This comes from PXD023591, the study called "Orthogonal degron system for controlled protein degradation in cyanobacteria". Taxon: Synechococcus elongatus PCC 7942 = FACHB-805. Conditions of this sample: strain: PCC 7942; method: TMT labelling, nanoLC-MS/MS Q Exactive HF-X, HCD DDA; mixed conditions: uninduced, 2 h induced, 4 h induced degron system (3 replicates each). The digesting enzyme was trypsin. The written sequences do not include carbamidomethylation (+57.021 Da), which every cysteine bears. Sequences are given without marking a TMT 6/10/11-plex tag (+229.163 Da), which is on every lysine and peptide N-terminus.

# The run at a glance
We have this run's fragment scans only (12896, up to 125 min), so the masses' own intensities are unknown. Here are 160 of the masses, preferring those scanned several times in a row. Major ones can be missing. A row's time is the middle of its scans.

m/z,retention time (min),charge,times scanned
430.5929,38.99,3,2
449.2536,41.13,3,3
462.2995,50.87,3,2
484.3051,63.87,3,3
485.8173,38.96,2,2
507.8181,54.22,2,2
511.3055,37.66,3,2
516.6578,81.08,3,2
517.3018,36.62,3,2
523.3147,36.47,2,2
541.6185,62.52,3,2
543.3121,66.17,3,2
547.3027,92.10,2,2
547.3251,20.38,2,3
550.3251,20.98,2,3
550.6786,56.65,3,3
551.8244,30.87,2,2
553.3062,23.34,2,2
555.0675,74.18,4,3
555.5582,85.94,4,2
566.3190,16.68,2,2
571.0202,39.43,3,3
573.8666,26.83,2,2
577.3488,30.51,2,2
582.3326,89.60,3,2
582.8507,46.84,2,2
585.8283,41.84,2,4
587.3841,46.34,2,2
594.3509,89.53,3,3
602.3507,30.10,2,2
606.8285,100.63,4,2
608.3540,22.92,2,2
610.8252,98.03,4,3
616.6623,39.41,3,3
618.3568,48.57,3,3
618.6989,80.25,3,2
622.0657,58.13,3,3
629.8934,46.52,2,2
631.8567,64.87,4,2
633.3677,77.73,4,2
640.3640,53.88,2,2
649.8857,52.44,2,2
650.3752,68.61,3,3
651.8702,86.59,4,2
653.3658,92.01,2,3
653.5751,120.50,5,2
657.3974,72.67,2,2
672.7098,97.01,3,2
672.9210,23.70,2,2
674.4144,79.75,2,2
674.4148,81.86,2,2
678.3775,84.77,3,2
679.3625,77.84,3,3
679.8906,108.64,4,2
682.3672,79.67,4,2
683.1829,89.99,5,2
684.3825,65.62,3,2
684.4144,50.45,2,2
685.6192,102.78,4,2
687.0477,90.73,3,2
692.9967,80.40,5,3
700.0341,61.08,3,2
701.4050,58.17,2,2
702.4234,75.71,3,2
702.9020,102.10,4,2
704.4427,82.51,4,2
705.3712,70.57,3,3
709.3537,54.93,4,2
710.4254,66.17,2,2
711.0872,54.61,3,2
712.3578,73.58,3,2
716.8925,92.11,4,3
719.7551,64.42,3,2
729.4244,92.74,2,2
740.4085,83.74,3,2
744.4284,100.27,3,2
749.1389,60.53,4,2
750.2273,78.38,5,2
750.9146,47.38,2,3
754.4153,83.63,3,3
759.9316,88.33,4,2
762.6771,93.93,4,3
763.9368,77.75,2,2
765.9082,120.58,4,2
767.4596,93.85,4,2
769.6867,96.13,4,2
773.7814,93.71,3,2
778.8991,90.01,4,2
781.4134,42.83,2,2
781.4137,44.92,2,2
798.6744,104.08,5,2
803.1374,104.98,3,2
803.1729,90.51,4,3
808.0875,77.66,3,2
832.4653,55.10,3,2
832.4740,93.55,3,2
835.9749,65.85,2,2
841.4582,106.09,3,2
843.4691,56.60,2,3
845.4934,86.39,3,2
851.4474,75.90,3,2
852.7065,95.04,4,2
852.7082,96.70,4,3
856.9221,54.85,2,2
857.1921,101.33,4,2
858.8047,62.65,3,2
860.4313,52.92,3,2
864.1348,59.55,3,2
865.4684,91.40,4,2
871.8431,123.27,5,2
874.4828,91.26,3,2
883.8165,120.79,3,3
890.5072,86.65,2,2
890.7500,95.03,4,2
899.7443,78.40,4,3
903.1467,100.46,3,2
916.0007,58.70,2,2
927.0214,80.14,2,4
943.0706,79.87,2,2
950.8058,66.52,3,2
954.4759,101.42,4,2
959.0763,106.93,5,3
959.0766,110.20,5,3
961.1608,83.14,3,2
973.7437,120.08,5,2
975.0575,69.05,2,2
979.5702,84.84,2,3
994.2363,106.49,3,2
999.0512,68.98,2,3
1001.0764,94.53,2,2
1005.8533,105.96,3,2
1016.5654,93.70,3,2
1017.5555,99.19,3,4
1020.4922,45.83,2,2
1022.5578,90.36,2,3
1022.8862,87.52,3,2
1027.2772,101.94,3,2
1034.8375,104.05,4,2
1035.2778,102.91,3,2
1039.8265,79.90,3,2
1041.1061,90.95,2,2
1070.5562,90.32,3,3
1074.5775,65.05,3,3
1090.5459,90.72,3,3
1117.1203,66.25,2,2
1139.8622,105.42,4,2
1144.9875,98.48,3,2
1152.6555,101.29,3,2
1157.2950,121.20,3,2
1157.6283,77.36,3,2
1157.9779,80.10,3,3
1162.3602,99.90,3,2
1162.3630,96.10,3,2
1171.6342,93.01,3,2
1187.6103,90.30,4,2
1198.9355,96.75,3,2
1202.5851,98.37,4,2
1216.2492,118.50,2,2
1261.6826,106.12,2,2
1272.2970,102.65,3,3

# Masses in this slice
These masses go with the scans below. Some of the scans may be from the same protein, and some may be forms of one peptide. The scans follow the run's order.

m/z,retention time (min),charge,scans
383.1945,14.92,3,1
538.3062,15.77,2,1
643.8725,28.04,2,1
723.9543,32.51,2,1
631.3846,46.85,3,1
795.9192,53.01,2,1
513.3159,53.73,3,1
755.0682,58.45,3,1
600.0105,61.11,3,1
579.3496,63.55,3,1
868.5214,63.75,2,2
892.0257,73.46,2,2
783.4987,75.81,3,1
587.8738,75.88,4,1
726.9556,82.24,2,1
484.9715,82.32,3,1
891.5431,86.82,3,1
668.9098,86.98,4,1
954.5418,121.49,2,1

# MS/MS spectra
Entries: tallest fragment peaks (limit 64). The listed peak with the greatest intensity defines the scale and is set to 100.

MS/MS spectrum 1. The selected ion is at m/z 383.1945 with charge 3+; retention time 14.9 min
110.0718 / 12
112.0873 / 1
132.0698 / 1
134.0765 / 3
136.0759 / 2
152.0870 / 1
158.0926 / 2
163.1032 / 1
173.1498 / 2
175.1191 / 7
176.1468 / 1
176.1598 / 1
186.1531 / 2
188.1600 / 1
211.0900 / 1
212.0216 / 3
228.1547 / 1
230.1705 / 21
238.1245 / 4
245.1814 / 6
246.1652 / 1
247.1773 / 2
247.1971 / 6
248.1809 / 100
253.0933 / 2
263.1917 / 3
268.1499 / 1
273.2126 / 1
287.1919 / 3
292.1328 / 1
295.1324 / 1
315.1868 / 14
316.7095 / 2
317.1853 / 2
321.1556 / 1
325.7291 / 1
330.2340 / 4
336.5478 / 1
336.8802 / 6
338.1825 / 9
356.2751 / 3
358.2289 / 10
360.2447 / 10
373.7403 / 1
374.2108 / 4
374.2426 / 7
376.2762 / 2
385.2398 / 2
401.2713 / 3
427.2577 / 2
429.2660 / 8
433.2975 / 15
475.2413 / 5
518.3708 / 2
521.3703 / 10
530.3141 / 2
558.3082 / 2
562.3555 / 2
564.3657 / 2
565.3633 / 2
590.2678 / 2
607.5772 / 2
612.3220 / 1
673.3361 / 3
Ions assigned: 175.1191 -> y1+ +R; 338.1825 -> y2+ +Y; 475.2413 -> y3+ +H; 238.1245 -> y3++; 590.2678 -> y4+ +D; 287.1919 -> b1+ +G; 358.2289 -> b2+ +A; 429.2660 -> b3+ +A; 558.3082 -> b4+ +E; 673.3361 -> b5+ +D; 158.0926 -> y1-NH3+; 321.1556 -> y2-NH3+; 330.2340 -> a2+; 401.2713 -> a3+; 530.3141 -> a4+; 110.0718 -> imm. H; 112.0873 -> imm. R-NH3; 136.0759 -> imm. Y; 230.1705 -> cleaved tag
Best hit: GAAEDHYR
Confidence: almost certain
Other possibilities: none
From: TPR repeat (Synpcc7942_1274, Q31NR5)

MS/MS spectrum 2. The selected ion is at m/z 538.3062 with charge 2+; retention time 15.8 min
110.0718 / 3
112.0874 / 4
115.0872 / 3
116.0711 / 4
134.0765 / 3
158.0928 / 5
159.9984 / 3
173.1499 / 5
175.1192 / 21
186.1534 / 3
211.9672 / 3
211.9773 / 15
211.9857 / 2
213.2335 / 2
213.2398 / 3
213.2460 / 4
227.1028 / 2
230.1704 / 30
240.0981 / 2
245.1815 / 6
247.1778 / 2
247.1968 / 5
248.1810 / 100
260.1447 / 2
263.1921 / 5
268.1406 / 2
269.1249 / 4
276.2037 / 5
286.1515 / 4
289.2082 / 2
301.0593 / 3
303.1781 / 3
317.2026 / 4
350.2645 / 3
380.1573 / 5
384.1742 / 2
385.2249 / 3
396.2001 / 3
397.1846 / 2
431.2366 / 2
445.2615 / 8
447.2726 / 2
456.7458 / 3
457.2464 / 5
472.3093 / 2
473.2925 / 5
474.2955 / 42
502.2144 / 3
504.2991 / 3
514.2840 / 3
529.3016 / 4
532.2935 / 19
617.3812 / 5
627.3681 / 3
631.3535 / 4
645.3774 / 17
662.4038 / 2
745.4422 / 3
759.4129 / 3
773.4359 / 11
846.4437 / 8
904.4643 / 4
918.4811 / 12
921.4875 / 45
Ions assigned: 175.1192 -> y1+ +R; 303.1781 -> y2+ +Q; 431.2366 -> y3+ +Q; 631.3535 -> y5+ +SL; 759.4129 -> y6+ +Q; 317.2026 -> b1+ +S; 445.2615 -> b2+ +Q; 532.2935 -> b3+ +S; 645.3774 -> b4+ +L; 773.4359 -> b5+ +Q; 158.0928 -> y1-NH3+; 286.1515 -> y2-NH3+; 514.2840 -> b3-H2O+; 627.3681 -> b4-H2O+; 289.2082 -> a1+; 504.2991 -> a3+; 617.3812 -> a4+; 745.4422 -> a5+; 529.3016 -> precursor-H2O++; 112.0874 -> imm. R-NH3; 230.1704 -> cleaved tag
Best hit: SQSLQQR
Confidence: almost certain
Other possibilities: none
From: TPR repeat (Synpcc7942_1274, Q31NR5)

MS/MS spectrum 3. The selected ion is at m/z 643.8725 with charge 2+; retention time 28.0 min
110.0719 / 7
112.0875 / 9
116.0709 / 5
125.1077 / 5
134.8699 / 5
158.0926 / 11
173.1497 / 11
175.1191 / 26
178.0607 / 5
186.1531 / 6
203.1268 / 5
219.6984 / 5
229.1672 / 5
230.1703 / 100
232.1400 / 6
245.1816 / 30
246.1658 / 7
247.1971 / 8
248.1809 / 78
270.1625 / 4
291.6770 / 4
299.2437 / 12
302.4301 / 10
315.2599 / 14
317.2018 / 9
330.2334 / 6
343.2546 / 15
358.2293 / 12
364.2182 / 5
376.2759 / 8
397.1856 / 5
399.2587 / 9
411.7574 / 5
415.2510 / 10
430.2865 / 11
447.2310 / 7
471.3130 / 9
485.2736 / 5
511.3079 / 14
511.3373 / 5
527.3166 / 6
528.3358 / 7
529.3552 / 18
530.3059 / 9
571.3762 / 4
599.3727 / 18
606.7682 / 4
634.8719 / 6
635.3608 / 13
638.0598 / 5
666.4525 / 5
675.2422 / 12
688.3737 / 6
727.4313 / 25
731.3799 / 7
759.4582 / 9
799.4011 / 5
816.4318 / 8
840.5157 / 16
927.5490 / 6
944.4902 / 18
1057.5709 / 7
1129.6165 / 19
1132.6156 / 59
Ions assigned: 175.1191 -> y1+ +R; 232.1400 -> y2+ +G; 447.2310 -> y4+ +SQ; 688.3737 -> y6+ +QL; 816.4318 -> y7+ +Q; 944.4902 -> y8+ +Q; 343.2546 -> b1+ +L; 471.3130 -> b2+ +Q; 599.3727 -> b3+ +Q; 727.4313 -> b4+ +Q; 840.5157 -> b5+ +L; 927.5490 -> b6+ +S; 158.0926 -> y1-NH3+; 799.4011 -> y7-NH3+; 315.2599 -> a1+; 571.3762 -> a3+; 634.8719 -> precursor-H2O++; 635.3608 -> precursor-NH3++; 112.0875 -> imm. R-NH3; 230.1703 -> cleaved tag
Best hit: LQQQLSQGR
Confidence: almost certain
Other possibilities: none
From: TPR repeat (Synpcc7942_1274, Q31NR5)

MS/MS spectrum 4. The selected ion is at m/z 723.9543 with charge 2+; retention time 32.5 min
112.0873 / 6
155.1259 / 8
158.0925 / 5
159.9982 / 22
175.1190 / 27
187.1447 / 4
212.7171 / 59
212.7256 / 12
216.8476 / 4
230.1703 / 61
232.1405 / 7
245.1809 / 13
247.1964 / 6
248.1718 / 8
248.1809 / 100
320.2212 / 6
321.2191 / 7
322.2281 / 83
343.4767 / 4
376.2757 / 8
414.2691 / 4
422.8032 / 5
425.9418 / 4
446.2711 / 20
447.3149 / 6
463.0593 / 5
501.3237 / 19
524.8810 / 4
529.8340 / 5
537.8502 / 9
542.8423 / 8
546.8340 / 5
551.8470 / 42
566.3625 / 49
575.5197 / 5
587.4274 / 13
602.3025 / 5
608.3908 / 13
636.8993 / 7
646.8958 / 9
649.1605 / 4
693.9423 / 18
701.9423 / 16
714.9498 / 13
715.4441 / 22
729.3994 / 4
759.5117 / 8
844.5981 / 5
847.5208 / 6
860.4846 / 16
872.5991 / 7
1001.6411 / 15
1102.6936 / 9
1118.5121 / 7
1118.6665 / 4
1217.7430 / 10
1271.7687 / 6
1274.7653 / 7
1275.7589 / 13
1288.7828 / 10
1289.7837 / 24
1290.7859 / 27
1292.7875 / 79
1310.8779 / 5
Ions assigned: 175.1190 -> y1+ +R; 232.1405 -> y2+ +G; 446.2711 -> y4+ +TI; 860.4846 -> y8+; 587.4274 -> b1+ +K; 759.5117 -> b3+ +TA; 872.5991 -> b4+ +L; 1001.6411 -> b5+ +E; 501.3237 -> b5++; 1102.6936 -> b6+ +T; 551.8470 -> b6++; 608.3908 -> b7++ +I; 636.8993 -> b8++ +G; 158.0925 -> y1-NH3+; 542.8423 -> b6-H2O++; 844.5981 -> a4+; 714.9498 -> precursor-H2O++; 715.4441 -> precursor-NH3++; 112.0873 -> imm. R-NH3; 230.1703 -> cleaved tag
Best hit: KTALETIGR
Confidence: almost certain
Other possibilities: none
From: Large ribosomal subunit protein bL9 (rplI, Q31K30)

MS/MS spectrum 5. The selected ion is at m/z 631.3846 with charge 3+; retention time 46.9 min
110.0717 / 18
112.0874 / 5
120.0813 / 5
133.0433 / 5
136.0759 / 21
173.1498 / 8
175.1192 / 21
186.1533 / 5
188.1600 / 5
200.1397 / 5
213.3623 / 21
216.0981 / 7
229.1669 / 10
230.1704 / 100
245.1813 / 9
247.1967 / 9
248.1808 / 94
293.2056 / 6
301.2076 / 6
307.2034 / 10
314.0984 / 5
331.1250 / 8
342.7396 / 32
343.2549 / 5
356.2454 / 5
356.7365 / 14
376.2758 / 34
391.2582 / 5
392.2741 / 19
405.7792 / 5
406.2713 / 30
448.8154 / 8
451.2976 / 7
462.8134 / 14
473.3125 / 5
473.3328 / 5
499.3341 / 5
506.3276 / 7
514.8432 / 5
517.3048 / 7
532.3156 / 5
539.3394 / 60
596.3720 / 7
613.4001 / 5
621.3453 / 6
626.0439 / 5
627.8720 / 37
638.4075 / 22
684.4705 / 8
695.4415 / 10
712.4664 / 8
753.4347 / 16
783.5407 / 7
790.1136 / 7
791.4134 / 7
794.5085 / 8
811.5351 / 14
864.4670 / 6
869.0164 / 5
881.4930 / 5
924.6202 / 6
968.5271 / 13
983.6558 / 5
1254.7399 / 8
Ions assigned: 376.2758 -> y1+ +K; 539.3394 -> y2+ +Y; 638.4075 -> y3+ +V; 753.4347 -> y4+ +D; 881.4930 -> y5+ +Q; 968.5271 -> y6+ +S; 613.4001 -> b3+ +RVQ; 307.2034 -> b3++; 712.4664 -> b4+ +V; 356.7365 -> b4++; 811.5351 -> b5+ +V; 406.2713 -> b5++; 924.6202 -> b6+ +L; 462.8134 -> b6++; 506.3276 -> b7++ +S; 1254.7399 -> b9+ +QD; 627.8720 -> b9++; 864.4670 -> y5-NH3+; 596.3720 -> b3-NH3+; 695.4415 -> b4-NH3+; 794.5085 -> b5-NH3+; 684.4705 -> a4+; 783.5407 -> a5+; 216.0981 -> int. SQ; 331.1250 -> int. SQD; 112.0874 -> imm. R-NH3; 136.0759 -> imm. Y; 230.1704 -> cleaved tag
Best hit: RVQVVLSQDVYK
Confidence: almost certain
Other possibilities: none
From: Large ribosomal subunit protein bL9 (rplI, Q31K30)

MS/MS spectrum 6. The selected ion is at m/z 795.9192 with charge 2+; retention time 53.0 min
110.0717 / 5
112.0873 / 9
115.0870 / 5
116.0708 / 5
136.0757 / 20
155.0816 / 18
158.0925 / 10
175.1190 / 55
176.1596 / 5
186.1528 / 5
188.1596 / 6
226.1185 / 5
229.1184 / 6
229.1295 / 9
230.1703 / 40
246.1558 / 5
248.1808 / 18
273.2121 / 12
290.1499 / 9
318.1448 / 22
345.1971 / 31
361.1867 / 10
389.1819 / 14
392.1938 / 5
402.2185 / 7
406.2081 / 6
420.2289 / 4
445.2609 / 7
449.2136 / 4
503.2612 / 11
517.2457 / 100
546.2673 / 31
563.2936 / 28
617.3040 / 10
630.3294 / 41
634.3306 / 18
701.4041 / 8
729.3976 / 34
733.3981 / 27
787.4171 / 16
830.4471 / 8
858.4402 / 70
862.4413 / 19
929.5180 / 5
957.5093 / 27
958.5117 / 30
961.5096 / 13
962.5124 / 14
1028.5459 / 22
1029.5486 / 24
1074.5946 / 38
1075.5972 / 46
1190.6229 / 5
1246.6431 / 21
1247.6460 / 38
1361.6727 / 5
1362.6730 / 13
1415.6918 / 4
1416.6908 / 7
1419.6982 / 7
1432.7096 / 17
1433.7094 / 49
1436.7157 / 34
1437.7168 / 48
Ions assigned: 175.1190 -> y1+ +R; 246.1558 -> y2+ +A; 563.2936 -> y5+ +PGY; 634.3306 -> y6+ +A; 733.3981 -> y7+ +V; 862.4413 -> y8+ +E; 961.5096 -> y9+ +V; 1074.5946 -> y10+ +L; 1246.6431 -> y12+ +GD; 345.1971 -> b1+ +D; 402.2185 -> b2+ +G; 517.2457 -> b3+ +D; 630.3294 -> b4+ +L; 729.3976 -> b5+ +V; 858.4402 -> b6+ +E; 957.5093 -> b7+ +V; 1028.5459 -> b8+ +A; 158.0925 -> y1-NH3+; 229.1295 -> y2-NH3+; 392.1938 -> y3-NH3+; 449.2136 -> y4-NH3+; 546.2673 -> y5-NH3+; 617.3040 -> y6-NH3+; 701.4041 -> a5+; 830.4471 -> a6+; 929.5180 -> a7+; 155.0816 -> int. PG; 226.1185 -> int. APG; 229.1184 -> int. DL; 318.1448 -> int. PGY; 389.1819 -> int. APGY; 112.0873 -> imm. R-NH3; 136.0757 -> imm. Y; 230.1703 -> cleaved tag; 958.5117 -> b7+ isotope; 962.5124 -> y9+ isotope; 1029.5486 -> b8+ isotope; 1075.5972 -> y10+ isotope
Best hit: DGDLVEVAPGYAR
Confidence: almost certain
Other possibilities: none
From: Large ribosomal subunit protein bL9 (rplI, Q31K30)

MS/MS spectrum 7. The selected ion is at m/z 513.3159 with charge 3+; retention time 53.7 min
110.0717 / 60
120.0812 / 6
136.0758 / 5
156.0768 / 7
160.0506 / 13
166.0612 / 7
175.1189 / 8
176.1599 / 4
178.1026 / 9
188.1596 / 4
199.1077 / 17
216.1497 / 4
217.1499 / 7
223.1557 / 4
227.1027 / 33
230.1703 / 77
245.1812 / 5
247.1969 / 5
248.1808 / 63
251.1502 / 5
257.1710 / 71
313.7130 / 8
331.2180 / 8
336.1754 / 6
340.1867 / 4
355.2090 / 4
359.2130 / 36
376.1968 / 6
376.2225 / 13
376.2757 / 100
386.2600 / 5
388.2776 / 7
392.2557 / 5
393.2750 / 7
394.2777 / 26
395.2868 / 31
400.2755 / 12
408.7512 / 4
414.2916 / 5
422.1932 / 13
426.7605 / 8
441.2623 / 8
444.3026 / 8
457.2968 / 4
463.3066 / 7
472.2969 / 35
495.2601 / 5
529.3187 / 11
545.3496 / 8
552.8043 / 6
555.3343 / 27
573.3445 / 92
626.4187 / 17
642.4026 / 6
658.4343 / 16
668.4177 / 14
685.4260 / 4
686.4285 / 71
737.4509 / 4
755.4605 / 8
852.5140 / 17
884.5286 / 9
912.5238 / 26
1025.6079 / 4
Ions assigned: 376.2757 -> y1+ +K; 257.1710 -> y2++ +H; 626.4187 -> y3+ +I; 313.7130 -> y3++; 755.4605 -> y4+ +E; 852.5140 -> y5+ +P; 426.7605 -> y5++; 359.2130 -> b1+ +E; 472.2969 -> b2+ +I; 573.3445 -> b3+ +T; 686.4285 -> b4+ +L; 912.5238 -> b6+ +PE; 1025.6079 -> b7+ +I; 737.4509 -> y4-H2O+; 555.3343 -> b3-H2O+; 668.4177 -> b4-H2O+; 331.2180 -> a1+; 444.3026 -> a2+; 545.3496 -> a3+; 658.4343 -> a4+; 884.5286 -> a6+; 199.1077 -> int. PE-CO; 223.1557 -> int. IH-CO; 227.1027 -> int. PE; 251.1502 -> int. IH; 340.1867 -> int. LPE; 110.0717 -> imm. H; 230.1703 -> cleaved tag
Best hit: EITLPEIHK
Confidence: almost certain
Other possibilities: none
From: Large ribosomal subunit protein bL9 (rplI, Q31K30)

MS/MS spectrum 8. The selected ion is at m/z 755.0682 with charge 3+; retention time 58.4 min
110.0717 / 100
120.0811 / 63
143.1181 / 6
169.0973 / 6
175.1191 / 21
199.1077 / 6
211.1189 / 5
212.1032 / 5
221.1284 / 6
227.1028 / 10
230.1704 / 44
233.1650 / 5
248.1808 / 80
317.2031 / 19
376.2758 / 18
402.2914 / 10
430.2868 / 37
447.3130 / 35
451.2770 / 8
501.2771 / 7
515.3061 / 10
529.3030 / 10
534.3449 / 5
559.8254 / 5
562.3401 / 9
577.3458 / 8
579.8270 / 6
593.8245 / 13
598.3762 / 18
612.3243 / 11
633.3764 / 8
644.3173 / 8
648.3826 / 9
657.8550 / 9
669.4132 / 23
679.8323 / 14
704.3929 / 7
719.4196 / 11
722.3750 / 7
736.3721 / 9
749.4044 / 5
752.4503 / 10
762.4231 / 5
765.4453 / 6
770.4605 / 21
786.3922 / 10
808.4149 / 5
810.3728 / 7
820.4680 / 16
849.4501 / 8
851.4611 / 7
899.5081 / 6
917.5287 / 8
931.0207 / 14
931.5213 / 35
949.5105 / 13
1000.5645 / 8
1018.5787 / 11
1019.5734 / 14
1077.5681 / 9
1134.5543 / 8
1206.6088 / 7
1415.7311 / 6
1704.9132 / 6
Ions assigned: 175.1191 -> y1+ +R; 577.3458 -> y5+; 648.3826 -> y6+ +A; 719.4196 -> y7+ +A; 820.4680 -> y8+ +T; 949.5105 -> y9+ +E; 1077.5681 -> y10+ +Q; 1206.6088 -> y11+ +E; 529.3030 -> b7++; 593.8245 -> b8++ +E; 657.8550 -> b9++ +Q; 722.3750 -> b10++ +E; 808.4149 -> b12++ +TA; 765.4453 -> b5-NH3+; 749.4044 -> precursor-NH3+++; 120.0811 -> imm. F; 230.1704 -> cleaved tag
Best hit: RPELGFQEQETAAFIAAR
Confidence: highly likely
Other possibilities: none
From: Peptidase M20D, amidohydrolase (Synpcc7942_0256, Q31RN1)

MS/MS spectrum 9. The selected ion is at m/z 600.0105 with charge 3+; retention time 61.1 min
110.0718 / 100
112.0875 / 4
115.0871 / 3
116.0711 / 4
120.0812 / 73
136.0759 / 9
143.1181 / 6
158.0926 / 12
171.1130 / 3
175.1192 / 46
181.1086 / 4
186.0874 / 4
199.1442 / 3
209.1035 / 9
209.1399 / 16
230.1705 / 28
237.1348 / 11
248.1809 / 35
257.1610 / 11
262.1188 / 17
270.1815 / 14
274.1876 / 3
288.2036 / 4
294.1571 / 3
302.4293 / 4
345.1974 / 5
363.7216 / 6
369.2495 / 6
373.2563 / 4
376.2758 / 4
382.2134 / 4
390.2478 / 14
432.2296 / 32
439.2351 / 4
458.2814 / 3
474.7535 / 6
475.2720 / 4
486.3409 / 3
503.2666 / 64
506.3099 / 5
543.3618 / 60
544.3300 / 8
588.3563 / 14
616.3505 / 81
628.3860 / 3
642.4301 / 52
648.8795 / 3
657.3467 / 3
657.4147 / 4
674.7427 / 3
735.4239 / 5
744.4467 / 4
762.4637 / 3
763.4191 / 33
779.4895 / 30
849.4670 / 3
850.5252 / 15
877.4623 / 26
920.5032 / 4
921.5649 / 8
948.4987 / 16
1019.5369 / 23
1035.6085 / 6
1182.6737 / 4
Ions assigned: 175.1192 -> y1+ +R; 274.1876 -> y2+ +V; 373.2563 -> y3+ +V; 486.3409 -> y4+ +L; 543.3618 -> y5+ +G; 642.4301 -> y6+ +V; 779.4895 -> y7+ +H; 390.2478 -> y7++; 850.5252 -> y8+ +A; 921.5649 -> y9+ +A; 1035.6085 -> y10+ +N; 1182.6737 -> y11+ +F; 432.2296 -> b2+ +SD; 503.2666 -> b3+ +A; 616.3505 -> b4+ +I; 763.4191 -> b5+ +F; 877.4623 -> b6+ +N; 948.4987 -> b7+ +A; 1019.5369 -> b8+ +A; 158.0926 -> y1-NH3+; 257.1610 -> y2-NH3+; 762.4637 -> y7-NH3+; 475.2720 -> a3+; 588.3563 -> a4+; 735.4239 -> a5+; 849.4670 -> a6+; 920.5032 -> a7+; 143.1181 -> int. GL-CO; 171.1130 -> int. GL; 181.1086 -> int. AH-CO; 186.0874 -> int. NA; 199.1442 -> int. VV; 209.1035 -> int. AH; 209.1399 -> int. HV-CO; 237.1348 -> int. HV; 262.1188 -> int. FN; 270.1815 -> int. VGL; 294.1571 -> int. HVG; 369.2495 -> int. VGLV; 110.0718 -> imm. H; 112.0875 -> imm. R-NH3; 120.0812 -> imm. F; 230.1705 -> cleaved tag
Best hit: SDAIFNAAHVGLVVR
Confidence: almost certain
Other possibilities: none
From: Homoserine kinase (thrB, Q31N99)

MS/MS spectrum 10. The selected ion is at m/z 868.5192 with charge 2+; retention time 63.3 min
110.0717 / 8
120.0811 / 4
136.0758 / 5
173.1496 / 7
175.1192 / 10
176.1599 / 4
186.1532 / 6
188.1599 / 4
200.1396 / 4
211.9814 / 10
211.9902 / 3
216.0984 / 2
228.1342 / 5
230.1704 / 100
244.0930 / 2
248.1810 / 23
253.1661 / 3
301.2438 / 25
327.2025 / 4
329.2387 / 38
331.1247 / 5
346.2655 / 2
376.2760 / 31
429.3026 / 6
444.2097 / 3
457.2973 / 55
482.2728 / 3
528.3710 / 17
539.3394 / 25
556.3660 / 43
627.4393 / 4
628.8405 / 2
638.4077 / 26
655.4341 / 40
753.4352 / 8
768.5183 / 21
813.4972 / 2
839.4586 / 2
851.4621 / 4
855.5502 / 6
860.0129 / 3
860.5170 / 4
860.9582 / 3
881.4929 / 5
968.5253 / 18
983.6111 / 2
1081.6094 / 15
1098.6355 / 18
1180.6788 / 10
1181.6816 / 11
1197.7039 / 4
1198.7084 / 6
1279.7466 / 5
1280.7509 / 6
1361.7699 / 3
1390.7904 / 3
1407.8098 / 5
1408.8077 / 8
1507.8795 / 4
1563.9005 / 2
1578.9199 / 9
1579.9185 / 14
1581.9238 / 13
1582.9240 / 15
Relative to scan 5, this peptide measures about 156.11 Da lighter. The peaks in common include scan 5's y1+, y2+, y3+, y4+, y5+ and y6+. Moved by the same mass: that scan's b3+ to 457.2973 (b2+ here), b4+ to 556.3660 (b3+ here), b5+ to 655.4341 (b4+ here), b6+ to 768.5183 (b5+ here), b9+ to 1098.6355 (b8+ here).
Ions assigned: 376.2760 -> y1+ +K; 539.3394 -> y2+ +Y; 638.4077 -> y3+ +V; 753.4352 -> y4+ +D; 881.4929 -> y5+ +Q; 968.5253 -> y6+ +S; 1081.6094 -> y7+ +L; 1180.6788 -> y8+ +V; 1279.7466 -> y9+ +V; 1407.8098 -> y10+ +Q; 329.2387 -> b1+ +V; 457.2973 -> b2+ +Q; 556.3660 -> b3+ +V; 655.4341 -> b4+ +V; 768.5183 -> b5+ +L; 855.5502 -> b6+ +S; 983.6111 -> b7+ +Q; 1098.6355 -> b8+ +D; 1197.7039 -> b9+ +V; 1390.7904 -> y10-NH3+; 301.2438 -> a1+; 429.3026 -> a2+; 528.3710 -> a3+; 627.4393 -> a4+; 860.0129 -> precursor-NH3++; 200.1396 -> int. QV-CO; 216.0984 -> int. SQ; 228.1342 -> int. QV; 244.0930 -> int. QD; 327.2025 -> int. QVV; 331.1247 -> int. SQD; 444.2097 -> int. LSQD; 136.0758 -> imm. Y; 230.1704 -> cleaved tag; 860.5170 -> precursor-NH3++ isotope; 1181.6816 -> y8+ isotope; 1198.7084 -> b9+ isotope; 1280.7509 -> y9+ isotope; 1408.8077 -> y10+ isotope
Best hit: VQVVLSQDVYK
Confidence: almost certain
Other possibilities: none
From: Large ribosomal subunit protein bL9 (rplI, Q31K30)

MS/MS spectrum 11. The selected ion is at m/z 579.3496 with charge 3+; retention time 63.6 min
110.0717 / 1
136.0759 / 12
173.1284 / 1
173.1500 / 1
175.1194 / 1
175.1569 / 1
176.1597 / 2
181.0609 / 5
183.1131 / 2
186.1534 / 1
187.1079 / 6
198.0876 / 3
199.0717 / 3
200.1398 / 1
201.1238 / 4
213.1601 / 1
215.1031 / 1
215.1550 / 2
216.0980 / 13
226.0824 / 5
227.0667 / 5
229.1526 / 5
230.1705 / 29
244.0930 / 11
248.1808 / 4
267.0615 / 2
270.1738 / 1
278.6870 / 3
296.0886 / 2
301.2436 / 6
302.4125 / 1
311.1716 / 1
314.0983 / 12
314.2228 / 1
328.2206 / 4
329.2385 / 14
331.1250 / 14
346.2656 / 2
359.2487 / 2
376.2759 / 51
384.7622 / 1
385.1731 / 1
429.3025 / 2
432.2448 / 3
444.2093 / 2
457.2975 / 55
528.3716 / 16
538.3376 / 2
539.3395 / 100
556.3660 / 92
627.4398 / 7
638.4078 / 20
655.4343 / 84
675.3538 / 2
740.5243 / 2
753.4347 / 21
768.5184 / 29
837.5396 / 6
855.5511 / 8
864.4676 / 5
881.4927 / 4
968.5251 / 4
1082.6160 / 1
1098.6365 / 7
The same neutral mass as scan 10, in a different charge state and at about the same time. The peaks in common include that scan's b6+, b8+, y1+, y2+, y3+, y4+, y5+ and y6+.
Ions assigned: 376.2759 -> y1+ +K; 539.3395 -> y2+ +Y; 270.1738 -> y2++; 638.4078 -> y3+ +V; 753.4347 -> y4+ +D; 881.4927 -> y5+ +Q; 968.5251 -> y6+ +S; 329.2385 -> b1+ +V; 457.2975 -> b2+ +Q; 556.3660 -> b3+ +V; 655.4343 -> b4+ +V; 768.5184 -> b5+ +L; 855.5511 -> b6+ +S; 1098.6365 -> b8+ +QD; 359.2487 -> y1-NH3+; 864.4676 -> y5-NH3+; 432.2448 -> y5-H2O++; 837.5396 -> b6-H2O+; 301.2436 -> a1+; 429.3025 -> a2+; 528.3716 -> a3+; 627.4398 -> a4+; 740.5243 -> a5+; 173.1284 -> int. LS-CO; 183.1131 -> int. LS-H2O; 187.1079 -> int. DV-CO; 198.0876 -> int. SQ-H2O; 201.1238 -> int. LS; 213.1601 -> int. VL; 215.1031 -> int. DV; 216.0980 -> int. SQ; 244.0930 -> int. QD; 331.1250 -> int. SQD; 444.2093 -> int. LSQD; 136.0759 -> imm. Y; 230.1705 -> cleaved tag
Best hit: VQVVLSQDVYK
Confidence: almost certain
Other possibilities: none
From: Large ribosomal subunit protein bL9 (rplI, Q31K30)

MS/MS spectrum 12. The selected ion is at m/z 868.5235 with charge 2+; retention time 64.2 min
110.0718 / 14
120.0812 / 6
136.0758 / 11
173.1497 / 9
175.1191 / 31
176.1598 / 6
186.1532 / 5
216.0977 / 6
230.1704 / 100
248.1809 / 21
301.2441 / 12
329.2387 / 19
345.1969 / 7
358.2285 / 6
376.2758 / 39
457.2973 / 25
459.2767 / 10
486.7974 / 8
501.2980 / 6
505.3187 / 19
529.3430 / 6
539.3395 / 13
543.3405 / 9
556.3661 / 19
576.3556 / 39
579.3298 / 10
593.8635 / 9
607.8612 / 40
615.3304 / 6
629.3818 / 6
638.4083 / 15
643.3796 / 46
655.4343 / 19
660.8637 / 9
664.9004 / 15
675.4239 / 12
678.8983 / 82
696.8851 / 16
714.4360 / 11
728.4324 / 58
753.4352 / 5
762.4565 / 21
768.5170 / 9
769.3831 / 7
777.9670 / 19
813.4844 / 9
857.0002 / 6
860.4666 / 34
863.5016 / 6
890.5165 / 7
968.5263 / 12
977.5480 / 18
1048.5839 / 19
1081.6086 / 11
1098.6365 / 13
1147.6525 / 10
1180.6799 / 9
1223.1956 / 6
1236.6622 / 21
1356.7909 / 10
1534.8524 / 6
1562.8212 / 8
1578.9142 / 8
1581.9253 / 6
Same neutral mass as scan 11, in a different charge state. Recurring here: scan 11's b4+, b5+, b8+, y1+, y2+, y3+, y4+ and y6+.
Ions assigned: 376.2758 -> y1+ +K; 539.3395 -> y2+ +Y; 638.4083 -> y3+ +V; 753.4352 -> y4+ +D; 968.5263 -> y6+ +SQ; 1081.6086 -> y7+ +L; 1180.6799 -> y8+ +V; 329.2387 -> b1+ +V; 457.2973 -> b2+ +Q; 556.3661 -> b3+ +V; 655.4343 -> b4+ +V; 768.5170 -> b5+ +L; 1098.6365 -> b8+ +SQD; 301.2441 -> a1+; 136.0758 -> imm. Y; 230.1704 -> cleaved tag
Best hit: VQVVLSQDVYK
Confidence: almost certain
Other possibilities: none
From: Large ribosomal subunit protein bL9 (rplI, Q31K30)

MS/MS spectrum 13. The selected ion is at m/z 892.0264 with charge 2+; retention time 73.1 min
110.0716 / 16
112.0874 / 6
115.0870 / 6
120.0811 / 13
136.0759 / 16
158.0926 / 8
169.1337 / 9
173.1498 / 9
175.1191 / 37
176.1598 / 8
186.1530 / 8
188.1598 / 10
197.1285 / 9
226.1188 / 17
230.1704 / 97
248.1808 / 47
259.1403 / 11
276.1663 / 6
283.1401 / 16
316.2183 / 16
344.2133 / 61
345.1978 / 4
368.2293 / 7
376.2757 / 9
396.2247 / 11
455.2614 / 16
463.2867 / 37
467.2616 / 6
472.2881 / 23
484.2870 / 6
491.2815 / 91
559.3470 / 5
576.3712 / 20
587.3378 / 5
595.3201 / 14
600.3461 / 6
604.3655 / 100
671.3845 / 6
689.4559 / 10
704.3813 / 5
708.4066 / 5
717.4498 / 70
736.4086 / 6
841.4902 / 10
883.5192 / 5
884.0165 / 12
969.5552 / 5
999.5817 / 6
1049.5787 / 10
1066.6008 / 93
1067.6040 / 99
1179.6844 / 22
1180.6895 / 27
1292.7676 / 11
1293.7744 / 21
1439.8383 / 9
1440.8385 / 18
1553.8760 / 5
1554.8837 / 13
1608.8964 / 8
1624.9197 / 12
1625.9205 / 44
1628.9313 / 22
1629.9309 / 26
Ions assigned: 175.1191 -> y1+ +R; 276.1663 -> y2+ +T; 472.2881 -> y4+ +PV; 600.3461 -> y5+ +Q; 671.3845 -> y6+ +A; 841.4902 -> y8+ +GL; 969.5552 -> y9+ +Q; 1066.6008 -> y10+ +P; 1179.6844 -> y11+ +L; 1292.7676 -> y12+ +L; 1439.8383 -> y13+ +F; 344.2133 -> b1+ +N; 491.2815 -> b2+ +F; 604.3655 -> b3+ +L; 717.4498 -> b4+ +L; 999.5817 -> b7+ +PQG; 158.0926 -> y1-NH3+; 259.1403 -> y2-NH3+; 455.2614 -> y4-NH3+; 1049.5787 -> y10-NH3+; 587.3378 -> b3-NH3+; 316.2183 -> a1+; 463.2867 -> a2+; 576.3712 -> a3+; 689.4559 -> a4+; 883.5192 -> precursor-NH3++; 169.1337 -> int. PV-CO; 197.1285 -> int. PV; 226.1188 -> int. PQ; 283.1401 -> int. PQG; 396.2247 -> int. LPQG; 467.2616 -> int. PQGLA; 595.3201 -> int. PQGLAQ; 112.0874 -> imm. R-NH3; 120.0811 -> imm. F; 230.1704 -> cleaved tag; 1067.6040 -> y10+ isotope; 1180.6895 -> y11+ isotope
Best hit: NFLLPQGLAQPVTR
Confidence: almost certain
Other possibilities: none
From: Large ribosomal subunit protein bL9 (rplI, Q31K30)

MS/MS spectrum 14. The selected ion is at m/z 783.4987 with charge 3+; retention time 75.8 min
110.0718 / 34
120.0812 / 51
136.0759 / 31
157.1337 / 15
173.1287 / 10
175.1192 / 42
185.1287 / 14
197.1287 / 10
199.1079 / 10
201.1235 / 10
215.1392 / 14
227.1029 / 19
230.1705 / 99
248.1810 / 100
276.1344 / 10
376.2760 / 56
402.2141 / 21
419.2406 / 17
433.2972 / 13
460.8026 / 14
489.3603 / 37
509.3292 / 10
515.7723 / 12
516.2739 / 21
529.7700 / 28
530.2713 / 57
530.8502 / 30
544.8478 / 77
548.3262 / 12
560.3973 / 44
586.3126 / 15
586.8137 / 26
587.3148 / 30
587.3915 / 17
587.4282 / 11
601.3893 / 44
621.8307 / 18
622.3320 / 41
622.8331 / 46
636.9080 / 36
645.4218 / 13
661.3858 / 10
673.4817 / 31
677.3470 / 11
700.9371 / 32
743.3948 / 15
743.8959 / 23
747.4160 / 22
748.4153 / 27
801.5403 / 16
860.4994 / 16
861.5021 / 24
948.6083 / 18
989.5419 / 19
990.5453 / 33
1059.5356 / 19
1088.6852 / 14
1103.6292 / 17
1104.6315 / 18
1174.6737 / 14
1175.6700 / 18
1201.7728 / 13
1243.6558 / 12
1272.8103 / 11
Ions assigned: 376.2760 -> y1+ +K; 489.3603 -> y2+ +L; 560.3973 -> y3+ +A; 673.4817 -> y4+ +L; 801.5403 -> y5+ +Q; 948.6083 -> y6+ +F; 587.4282 -> b1+ +K; 460.8026 -> b4++ +LYG; 509.3292 -> b5++ +P; 1088.6852 -> b6+ +A; 544.8478 -> b6++; 1201.7728 -> b7+ +I; 601.3893 -> b7++; 1272.8103 -> b8+ +A; 636.9080 -> b8++; 700.9371 -> b9++ +Q; 120.0812 -> imm. F; 136.0759 -> imm. Y; 230.1705 -> cleaved tag
Best hit: KLYGPAIAQFQLALK
Confidence: almost certain
Other possibilities: none
From: TPR repeat (Synpcc7942_1274, Q31NR5)
Another precursor seems to contribute: ERSETPELAIEISLQPFR [z=3] - 175.1192 -> y1+; 419.2406 -> y3+; 747.4160 -> y6+; 860.4994 -> y7+; 989.5419 -> y8+

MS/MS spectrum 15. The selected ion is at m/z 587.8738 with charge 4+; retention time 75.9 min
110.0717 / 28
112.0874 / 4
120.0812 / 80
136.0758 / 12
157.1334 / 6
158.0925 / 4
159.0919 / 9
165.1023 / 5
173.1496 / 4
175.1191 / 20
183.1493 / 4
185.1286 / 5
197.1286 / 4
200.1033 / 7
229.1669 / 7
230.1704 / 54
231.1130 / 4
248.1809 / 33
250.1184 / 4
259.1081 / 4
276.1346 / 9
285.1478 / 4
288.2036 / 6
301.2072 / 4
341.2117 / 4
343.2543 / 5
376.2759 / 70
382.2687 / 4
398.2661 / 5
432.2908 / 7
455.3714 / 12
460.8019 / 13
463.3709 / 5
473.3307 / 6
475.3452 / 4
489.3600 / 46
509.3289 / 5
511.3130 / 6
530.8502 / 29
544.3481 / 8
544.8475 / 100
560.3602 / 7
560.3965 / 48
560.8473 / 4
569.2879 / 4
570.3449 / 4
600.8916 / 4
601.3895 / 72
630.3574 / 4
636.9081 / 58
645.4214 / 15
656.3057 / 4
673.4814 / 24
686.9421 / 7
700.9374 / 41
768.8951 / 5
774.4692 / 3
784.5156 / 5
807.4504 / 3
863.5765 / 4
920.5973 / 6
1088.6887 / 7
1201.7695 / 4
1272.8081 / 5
The same neutral mass as scan 14, in a different charge state and at about the same time. Recurring here: scan 14's b7++, b8+, b8++, b9++, y1+, y2+, y3+ and y4+.
Ions assigned: 376.2759 -> y1+ +K; 489.3600 -> y2+ +L; 560.3965 -> y3+ +A; 673.4814 -> y4+ +L; 863.5765 -> b3+ +KLY; 432.2908 -> b3++; 920.5973 -> b4+ +G; 460.8019 -> b4++; 509.3289 -> b5++ +P; 1088.6887 -> b6+ +A; 544.8475 -> b6++; 1201.7695 -> b7+ +I; 601.3895 -> b7++; 1272.8081 -> b8+ +A; 636.9081 -> b8++; 700.9374 -> b9++ +Q; 774.4692 -> b10++ +F; 784.5156 -> y5-NH3+; 157.1334 -> int. AI-CO; 185.1286 -> int. AI; 200.1033 -> int. AQ; 276.1346 -> int. QF; 120.0812 -> imm. F; 136.0758 -> imm. Y; 230.1704 -> cleaved tag
Best hit: KLYGPAIAQFQLALK
Confidence: almost certain
Other possibilities: none
From: TPR repeat (Synpcc7942_1274, Q31NR5)

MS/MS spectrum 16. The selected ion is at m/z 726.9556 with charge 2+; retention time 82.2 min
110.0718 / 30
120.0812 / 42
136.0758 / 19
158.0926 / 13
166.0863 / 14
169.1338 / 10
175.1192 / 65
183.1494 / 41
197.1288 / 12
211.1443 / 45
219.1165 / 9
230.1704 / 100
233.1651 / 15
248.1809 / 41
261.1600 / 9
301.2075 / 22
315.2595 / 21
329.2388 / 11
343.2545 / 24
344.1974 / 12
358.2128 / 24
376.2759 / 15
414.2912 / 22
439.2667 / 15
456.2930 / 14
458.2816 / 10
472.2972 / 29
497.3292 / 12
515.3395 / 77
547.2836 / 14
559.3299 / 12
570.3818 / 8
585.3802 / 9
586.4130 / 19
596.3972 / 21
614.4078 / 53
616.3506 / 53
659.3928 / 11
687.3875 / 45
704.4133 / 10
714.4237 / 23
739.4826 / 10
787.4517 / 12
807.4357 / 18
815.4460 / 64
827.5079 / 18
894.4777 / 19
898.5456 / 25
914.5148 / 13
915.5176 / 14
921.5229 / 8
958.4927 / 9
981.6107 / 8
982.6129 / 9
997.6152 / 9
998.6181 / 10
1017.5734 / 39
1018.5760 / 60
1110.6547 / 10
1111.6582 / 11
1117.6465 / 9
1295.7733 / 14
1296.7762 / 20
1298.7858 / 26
Ions assigned: 175.1192 -> y1+ +R; 456.2930 -> y4+ +PLA; 739.4826 -> y7+ +LAV; 981.6107 -> y9+ +IE; 1110.6547 -> y10+ +E; 343.2545 -> b1+ +L; 472.2972 -> b2+ +E; 585.3802 -> b3+ +I; 714.4237 -> b4+ +E; 827.5079 -> b5+ +L; 898.5456 -> b6+ +A; 997.6152 -> b7+ +V; 158.0926 -> y1-NH3+; 439.2667 -> y4-NH3+; 315.2595 -> a1+; 230.1704 -> cleaved tag; 982.6129 -> y9+ isotope; 998.6181 -> b7+ isotope; 1111.6582 -> y10+ isotope
Best hit: LEIELAVPLAR
Confidence: almost certain
Other possibilities: none
From: Homoserine kinase (thrB, Q31N99)
Another precursor seems to contribute: VETGAQVM(ox)VPLFISVGER [z=3] - 458.2816 -> b2+; 547.2836 -> y5+; 559.3299 -> b3+; 616.3506 -> b4+; 687.3875 -> b5+; 807.4357 -> y7+; 815.4460 -> b6+; 914.5148 -> b7+; 1017.5734 -> y9+

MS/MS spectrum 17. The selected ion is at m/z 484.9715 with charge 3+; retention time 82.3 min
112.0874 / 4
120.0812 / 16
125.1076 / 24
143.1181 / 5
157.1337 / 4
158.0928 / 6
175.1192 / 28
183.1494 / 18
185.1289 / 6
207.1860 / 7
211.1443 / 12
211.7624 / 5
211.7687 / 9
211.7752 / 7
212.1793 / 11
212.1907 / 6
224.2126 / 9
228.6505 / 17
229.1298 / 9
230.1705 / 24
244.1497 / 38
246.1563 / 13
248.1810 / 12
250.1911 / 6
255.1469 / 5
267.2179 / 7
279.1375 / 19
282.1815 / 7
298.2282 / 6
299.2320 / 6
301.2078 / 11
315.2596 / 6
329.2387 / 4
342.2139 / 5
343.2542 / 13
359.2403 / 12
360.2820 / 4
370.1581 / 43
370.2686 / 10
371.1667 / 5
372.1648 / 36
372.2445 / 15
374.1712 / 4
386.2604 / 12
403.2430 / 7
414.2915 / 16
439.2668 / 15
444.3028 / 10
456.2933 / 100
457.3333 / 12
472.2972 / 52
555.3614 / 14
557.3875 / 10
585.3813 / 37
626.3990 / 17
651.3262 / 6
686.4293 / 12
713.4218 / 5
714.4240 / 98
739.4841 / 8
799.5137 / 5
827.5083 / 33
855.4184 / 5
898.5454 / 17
Same neutral mass as scan 16, in a different charge state and at about the same time. Recurring here: that scan's b2+, b3+, b4+, b5+, b6+, y1+, y4+ and y7+.
Ions assigned: 175.1192 -> y1+ +R; 246.1563 -> y2+ +A; 359.2403 -> y3+ +L; 456.2933 -> y4+ +P; 228.6505 -> y4++; 555.3614 -> y5+ +V; 626.3990 -> y6+ +A; 739.4841 -> y7+ +L; 343.2542 -> b1+ +L; 472.2972 -> b2+ +E; 585.3813 -> b3+ +I; 714.4240 -> b4+ +E; 827.5083 -> b5+ +L; 898.5454 -> b6+ +A; 158.0928 -> y1-NH3+; 229.1298 -> y2-NH3+; 342.2139 -> y3-NH3+; 439.2668 -> y4-NH3+; 315.2596 -> a1+; 444.3028 -> a2+; 557.3875 -> a3+; 686.4293 -> a4+; 799.5137 -> a5+; 157.1337 -> int. LA-CO; 183.1494 -> int. PL-CO; 185.1289 -> int. LA; 211.1443 -> int. PL; 282.1815 -> int. PLA; 112.0874 -> imm. R-NH3; 230.1705 -> cleaved tag
Best hit: LEIELAVPLAR
Confidence: almost certain
Other possibilities: none
From: Homoserine kinase (thrB, Q31N99)

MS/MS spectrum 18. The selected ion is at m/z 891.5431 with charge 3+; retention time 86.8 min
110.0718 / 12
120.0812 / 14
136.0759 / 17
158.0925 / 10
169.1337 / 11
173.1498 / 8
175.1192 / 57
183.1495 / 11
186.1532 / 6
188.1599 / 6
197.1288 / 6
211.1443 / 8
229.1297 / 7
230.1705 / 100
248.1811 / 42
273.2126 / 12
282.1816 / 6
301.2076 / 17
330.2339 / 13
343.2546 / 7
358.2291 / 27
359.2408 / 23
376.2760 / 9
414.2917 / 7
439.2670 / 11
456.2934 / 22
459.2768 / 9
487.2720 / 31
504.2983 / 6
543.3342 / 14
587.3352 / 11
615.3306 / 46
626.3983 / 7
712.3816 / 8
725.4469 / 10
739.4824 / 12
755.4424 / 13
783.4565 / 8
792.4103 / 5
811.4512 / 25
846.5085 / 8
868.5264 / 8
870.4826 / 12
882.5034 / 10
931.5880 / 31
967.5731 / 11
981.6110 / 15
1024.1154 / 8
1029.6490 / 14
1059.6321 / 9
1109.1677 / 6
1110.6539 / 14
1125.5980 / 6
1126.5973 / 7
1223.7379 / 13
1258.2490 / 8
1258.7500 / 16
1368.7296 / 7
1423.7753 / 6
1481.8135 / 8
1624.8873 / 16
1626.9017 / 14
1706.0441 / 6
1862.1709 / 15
Compared with scan 16, this peptide measures about 1219.71 Da heavier. The peaks in common include scan 16's y1+, y4+, y7+, y9+ and y10+.
Ions assigned: 175.1192 -> y1+ +R; 359.2408 -> y3+ +LA; 456.2934 -> y4+ +P; 626.3983 -> y6+ +AV; 739.4824 -> y7+ +L; 868.5264 -> y8+ +E; 981.6110 -> y9+ +I; 1110.6539 -> y10+ +E; 1223.7379 -> y11+ +L; 1862.1709 -> y15+; 931.5880 -> y15++; 1029.6490 -> y17++ +PV; 358.2291 -> b1+ +Q; 487.2720 -> b2+ +E; 615.3306 -> b3+ +Q; 712.3816 -> b4+ +P; 811.4512 -> b5+ +V; 725.4469 -> b9++; 846.5085 -> b11++ +LE; 967.5731 -> b13++ +IE; 1024.1154 -> b14++ +L; 1059.6321 -> b15++ +A; 1109.1677 -> b16++ +V; 158.0925 -> y1-NH3+; 229.1297 -> y2-NH3+; 439.2670 -> y4-NH3+; 330.2339 -> a1+; 459.2768 -> a2+; 587.3352 -> a3+; 783.4565 -> a5+; 169.1337 -> int. PV-CO; 183.1495 -> int. PL-CO; 197.1288 -> int. PV; 211.1443 -> int. PL; 282.1816 -> int. PAL; 230.1705 -> cleaved tag
Best hit: QEQPVPALKLEIELAVPLAR
Confidence: almost certain
Other possibilities: none
From: Homoserine kinase (thrB, Q31N99)

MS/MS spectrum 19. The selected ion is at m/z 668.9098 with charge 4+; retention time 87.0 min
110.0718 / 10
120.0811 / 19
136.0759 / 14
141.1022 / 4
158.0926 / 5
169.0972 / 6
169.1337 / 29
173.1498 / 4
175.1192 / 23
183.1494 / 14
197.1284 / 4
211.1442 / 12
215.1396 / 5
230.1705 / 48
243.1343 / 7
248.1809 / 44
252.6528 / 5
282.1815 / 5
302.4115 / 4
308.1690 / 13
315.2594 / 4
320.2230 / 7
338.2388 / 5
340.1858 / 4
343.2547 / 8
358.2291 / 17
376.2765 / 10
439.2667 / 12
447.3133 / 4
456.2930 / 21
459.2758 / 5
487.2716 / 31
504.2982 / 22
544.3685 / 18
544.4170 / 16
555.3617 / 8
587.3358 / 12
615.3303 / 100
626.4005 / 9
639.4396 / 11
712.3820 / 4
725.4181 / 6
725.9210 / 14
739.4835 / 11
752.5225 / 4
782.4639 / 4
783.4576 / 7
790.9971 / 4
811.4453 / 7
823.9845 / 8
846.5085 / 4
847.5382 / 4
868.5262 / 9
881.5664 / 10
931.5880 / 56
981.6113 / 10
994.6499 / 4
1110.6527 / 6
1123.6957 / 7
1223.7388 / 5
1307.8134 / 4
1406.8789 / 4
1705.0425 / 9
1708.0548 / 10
The same neutral mass as scan 18, at another charge and at about the same time. The peaks in common include scan 18's y4+, y6+, y7+, y8+, y9+, y10+, y11+ and y15++.
Ions assigned: 175.1192 -> y1+ +R; 456.2930 -> y4+ +PLA; 555.3617 -> y5+ +V; 626.4005 -> y6+ +A; 739.4835 -> y7+ +L; 868.5262 -> y8+ +E; 981.6113 -> y9+ +I; 1110.6527 -> y10+ +E; 1223.7388 -> y11+ +L; 790.9971 -> y12++ +K; 847.5382 -> y13++ +L; 931.5880 -> y15++ +PA; 358.2291 -> b1+ +Q; 487.2716 -> b2+ +E; 615.3303 -> b3+ +Q; 712.3820 -> b4+ +P; 811.4453 -> b5+ +V; 846.5085 -> b11++; 158.0926 -> y1-NH3+; 439.2667 -> y4-NH3+; 459.2758 -> a2+; 587.3358 -> a3+; 783.4576 -> a5+; 141.1022 -> int. PA-CO; 169.0972 -> int. PA; 169.1337 -> int. PV-CO; 183.1494 -> int. PL-CO; 197.1284 -> int. PV; 211.1442 -> int. PL; 215.1396 -> int. LE-CO; 243.1343 -> int. LE; 282.1815 -> int. PAL; 639.4396 -> int. PALK; 752.5225 -> int. PALKL; 881.5664 -> int. PALKLE; 230.1705 -> cleaved tag
Best hit: QEQPVPALKLEIELAVPLAR
Confidence: almost certain
Other possibilities: none
From: Homoserine kinase (thrB, Q31N99)

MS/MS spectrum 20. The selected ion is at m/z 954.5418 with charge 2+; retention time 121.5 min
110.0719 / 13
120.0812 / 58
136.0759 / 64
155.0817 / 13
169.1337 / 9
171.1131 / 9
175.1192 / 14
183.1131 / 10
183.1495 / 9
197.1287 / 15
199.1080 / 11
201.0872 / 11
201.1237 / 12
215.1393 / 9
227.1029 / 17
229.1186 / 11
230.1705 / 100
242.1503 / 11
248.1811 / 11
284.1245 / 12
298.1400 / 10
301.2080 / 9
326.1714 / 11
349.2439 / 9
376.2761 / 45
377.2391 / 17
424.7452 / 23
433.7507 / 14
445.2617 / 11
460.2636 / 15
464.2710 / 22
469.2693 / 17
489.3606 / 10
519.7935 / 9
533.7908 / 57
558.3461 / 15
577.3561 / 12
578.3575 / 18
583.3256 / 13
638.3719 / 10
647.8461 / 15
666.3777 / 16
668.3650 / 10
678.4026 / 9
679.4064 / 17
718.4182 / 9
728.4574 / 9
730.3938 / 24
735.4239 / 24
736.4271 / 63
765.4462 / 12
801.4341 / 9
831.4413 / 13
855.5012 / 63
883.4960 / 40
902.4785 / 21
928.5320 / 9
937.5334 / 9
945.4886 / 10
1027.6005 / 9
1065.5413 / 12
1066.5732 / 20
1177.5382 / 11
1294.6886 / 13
Ions assigned: 666.3777 -> b4+; 765.4462 -> b5+ +V; 937.5334 -> b7+ +TA; 1066.5732 -> b8+ +E; 533.7908 -> b8++; 583.3256 -> b9++ +V; 1294.6886 -> b10+ +E; 647.8461 -> b10++; 110.0719 -> imm. H; 230.1705 -> cleaved tag
Best hit: LHADVTAEVEIQVAAL
Confidence: highly likely
Other possibilities: none
From: Large ribosomal subunit protein bL9 (rplI, Q31K30)

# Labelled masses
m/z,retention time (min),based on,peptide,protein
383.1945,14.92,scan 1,GAAEDHYR,TPR repeat (Q31NR5)
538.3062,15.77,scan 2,SQSLQQR,TPR repeat (Q31NR5)
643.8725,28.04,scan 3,LQQQLSQGR,TPR repeat (Q31NR5)
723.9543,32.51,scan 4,KTALETIGR,rplI
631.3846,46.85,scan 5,RVQVVLSQDVYK,rplI
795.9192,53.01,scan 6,DGDLVEVAPGYAR,rplI
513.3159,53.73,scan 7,EITLPEIHK,rplI
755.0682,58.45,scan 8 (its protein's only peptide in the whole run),RPELGFQEQETAAFIAAR,"Peptidase M20D, amidohydrolase (Q31RN1) (rests on one peptide)"
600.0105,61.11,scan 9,SDAIFNAAHVGLVVR,thrB
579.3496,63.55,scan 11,VQVVLSQDVYK,rplI
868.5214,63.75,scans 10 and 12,VQVVLSQDVYK,rplI
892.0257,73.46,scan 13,NFLLPQGLAQPVTR,rplI
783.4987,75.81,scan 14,KLYGPAIAQFQLALK,TPR repeat (Q31NR5)
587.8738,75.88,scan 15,KLYGPAIAQFQLALK,TPR repeat (Q31NR5)
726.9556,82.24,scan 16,LEIELAVPLAR,thrB
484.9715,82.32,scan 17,LEIELAVPLAR,thrB
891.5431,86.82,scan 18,QEQPVPALKLEIELAVPLAR,thrB
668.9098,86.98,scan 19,QEQPVPALKLEIELAVPLAR,thrB
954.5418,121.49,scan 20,LHADVTAEVEIQVAAL,rplI

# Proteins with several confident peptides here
- Scans 1, 2, 3, 14 and 15: 4 peptides of TPR repeat (Synpcc7942_1274, Q31NR5). These scans cover residues 40-56, 65-79 and 164-170 of its 175 residues.
- Scans 4, 5, 6, 7, 10, 11, 12, 13 and 20: 7 peptides of Large ribosomal subunit protein bL9 (rplI, Q31K30). These scans cover residues 4-15, 19-45, 73-81, 119-127 and 137-152 of its 152 residues.
- Scans 9, 16, 17, 18 and 19: 3 peptides of Homoserine kinase (thrB, Q31N99). These scans cover residues 72-91 and 191-205 of its 306 residues.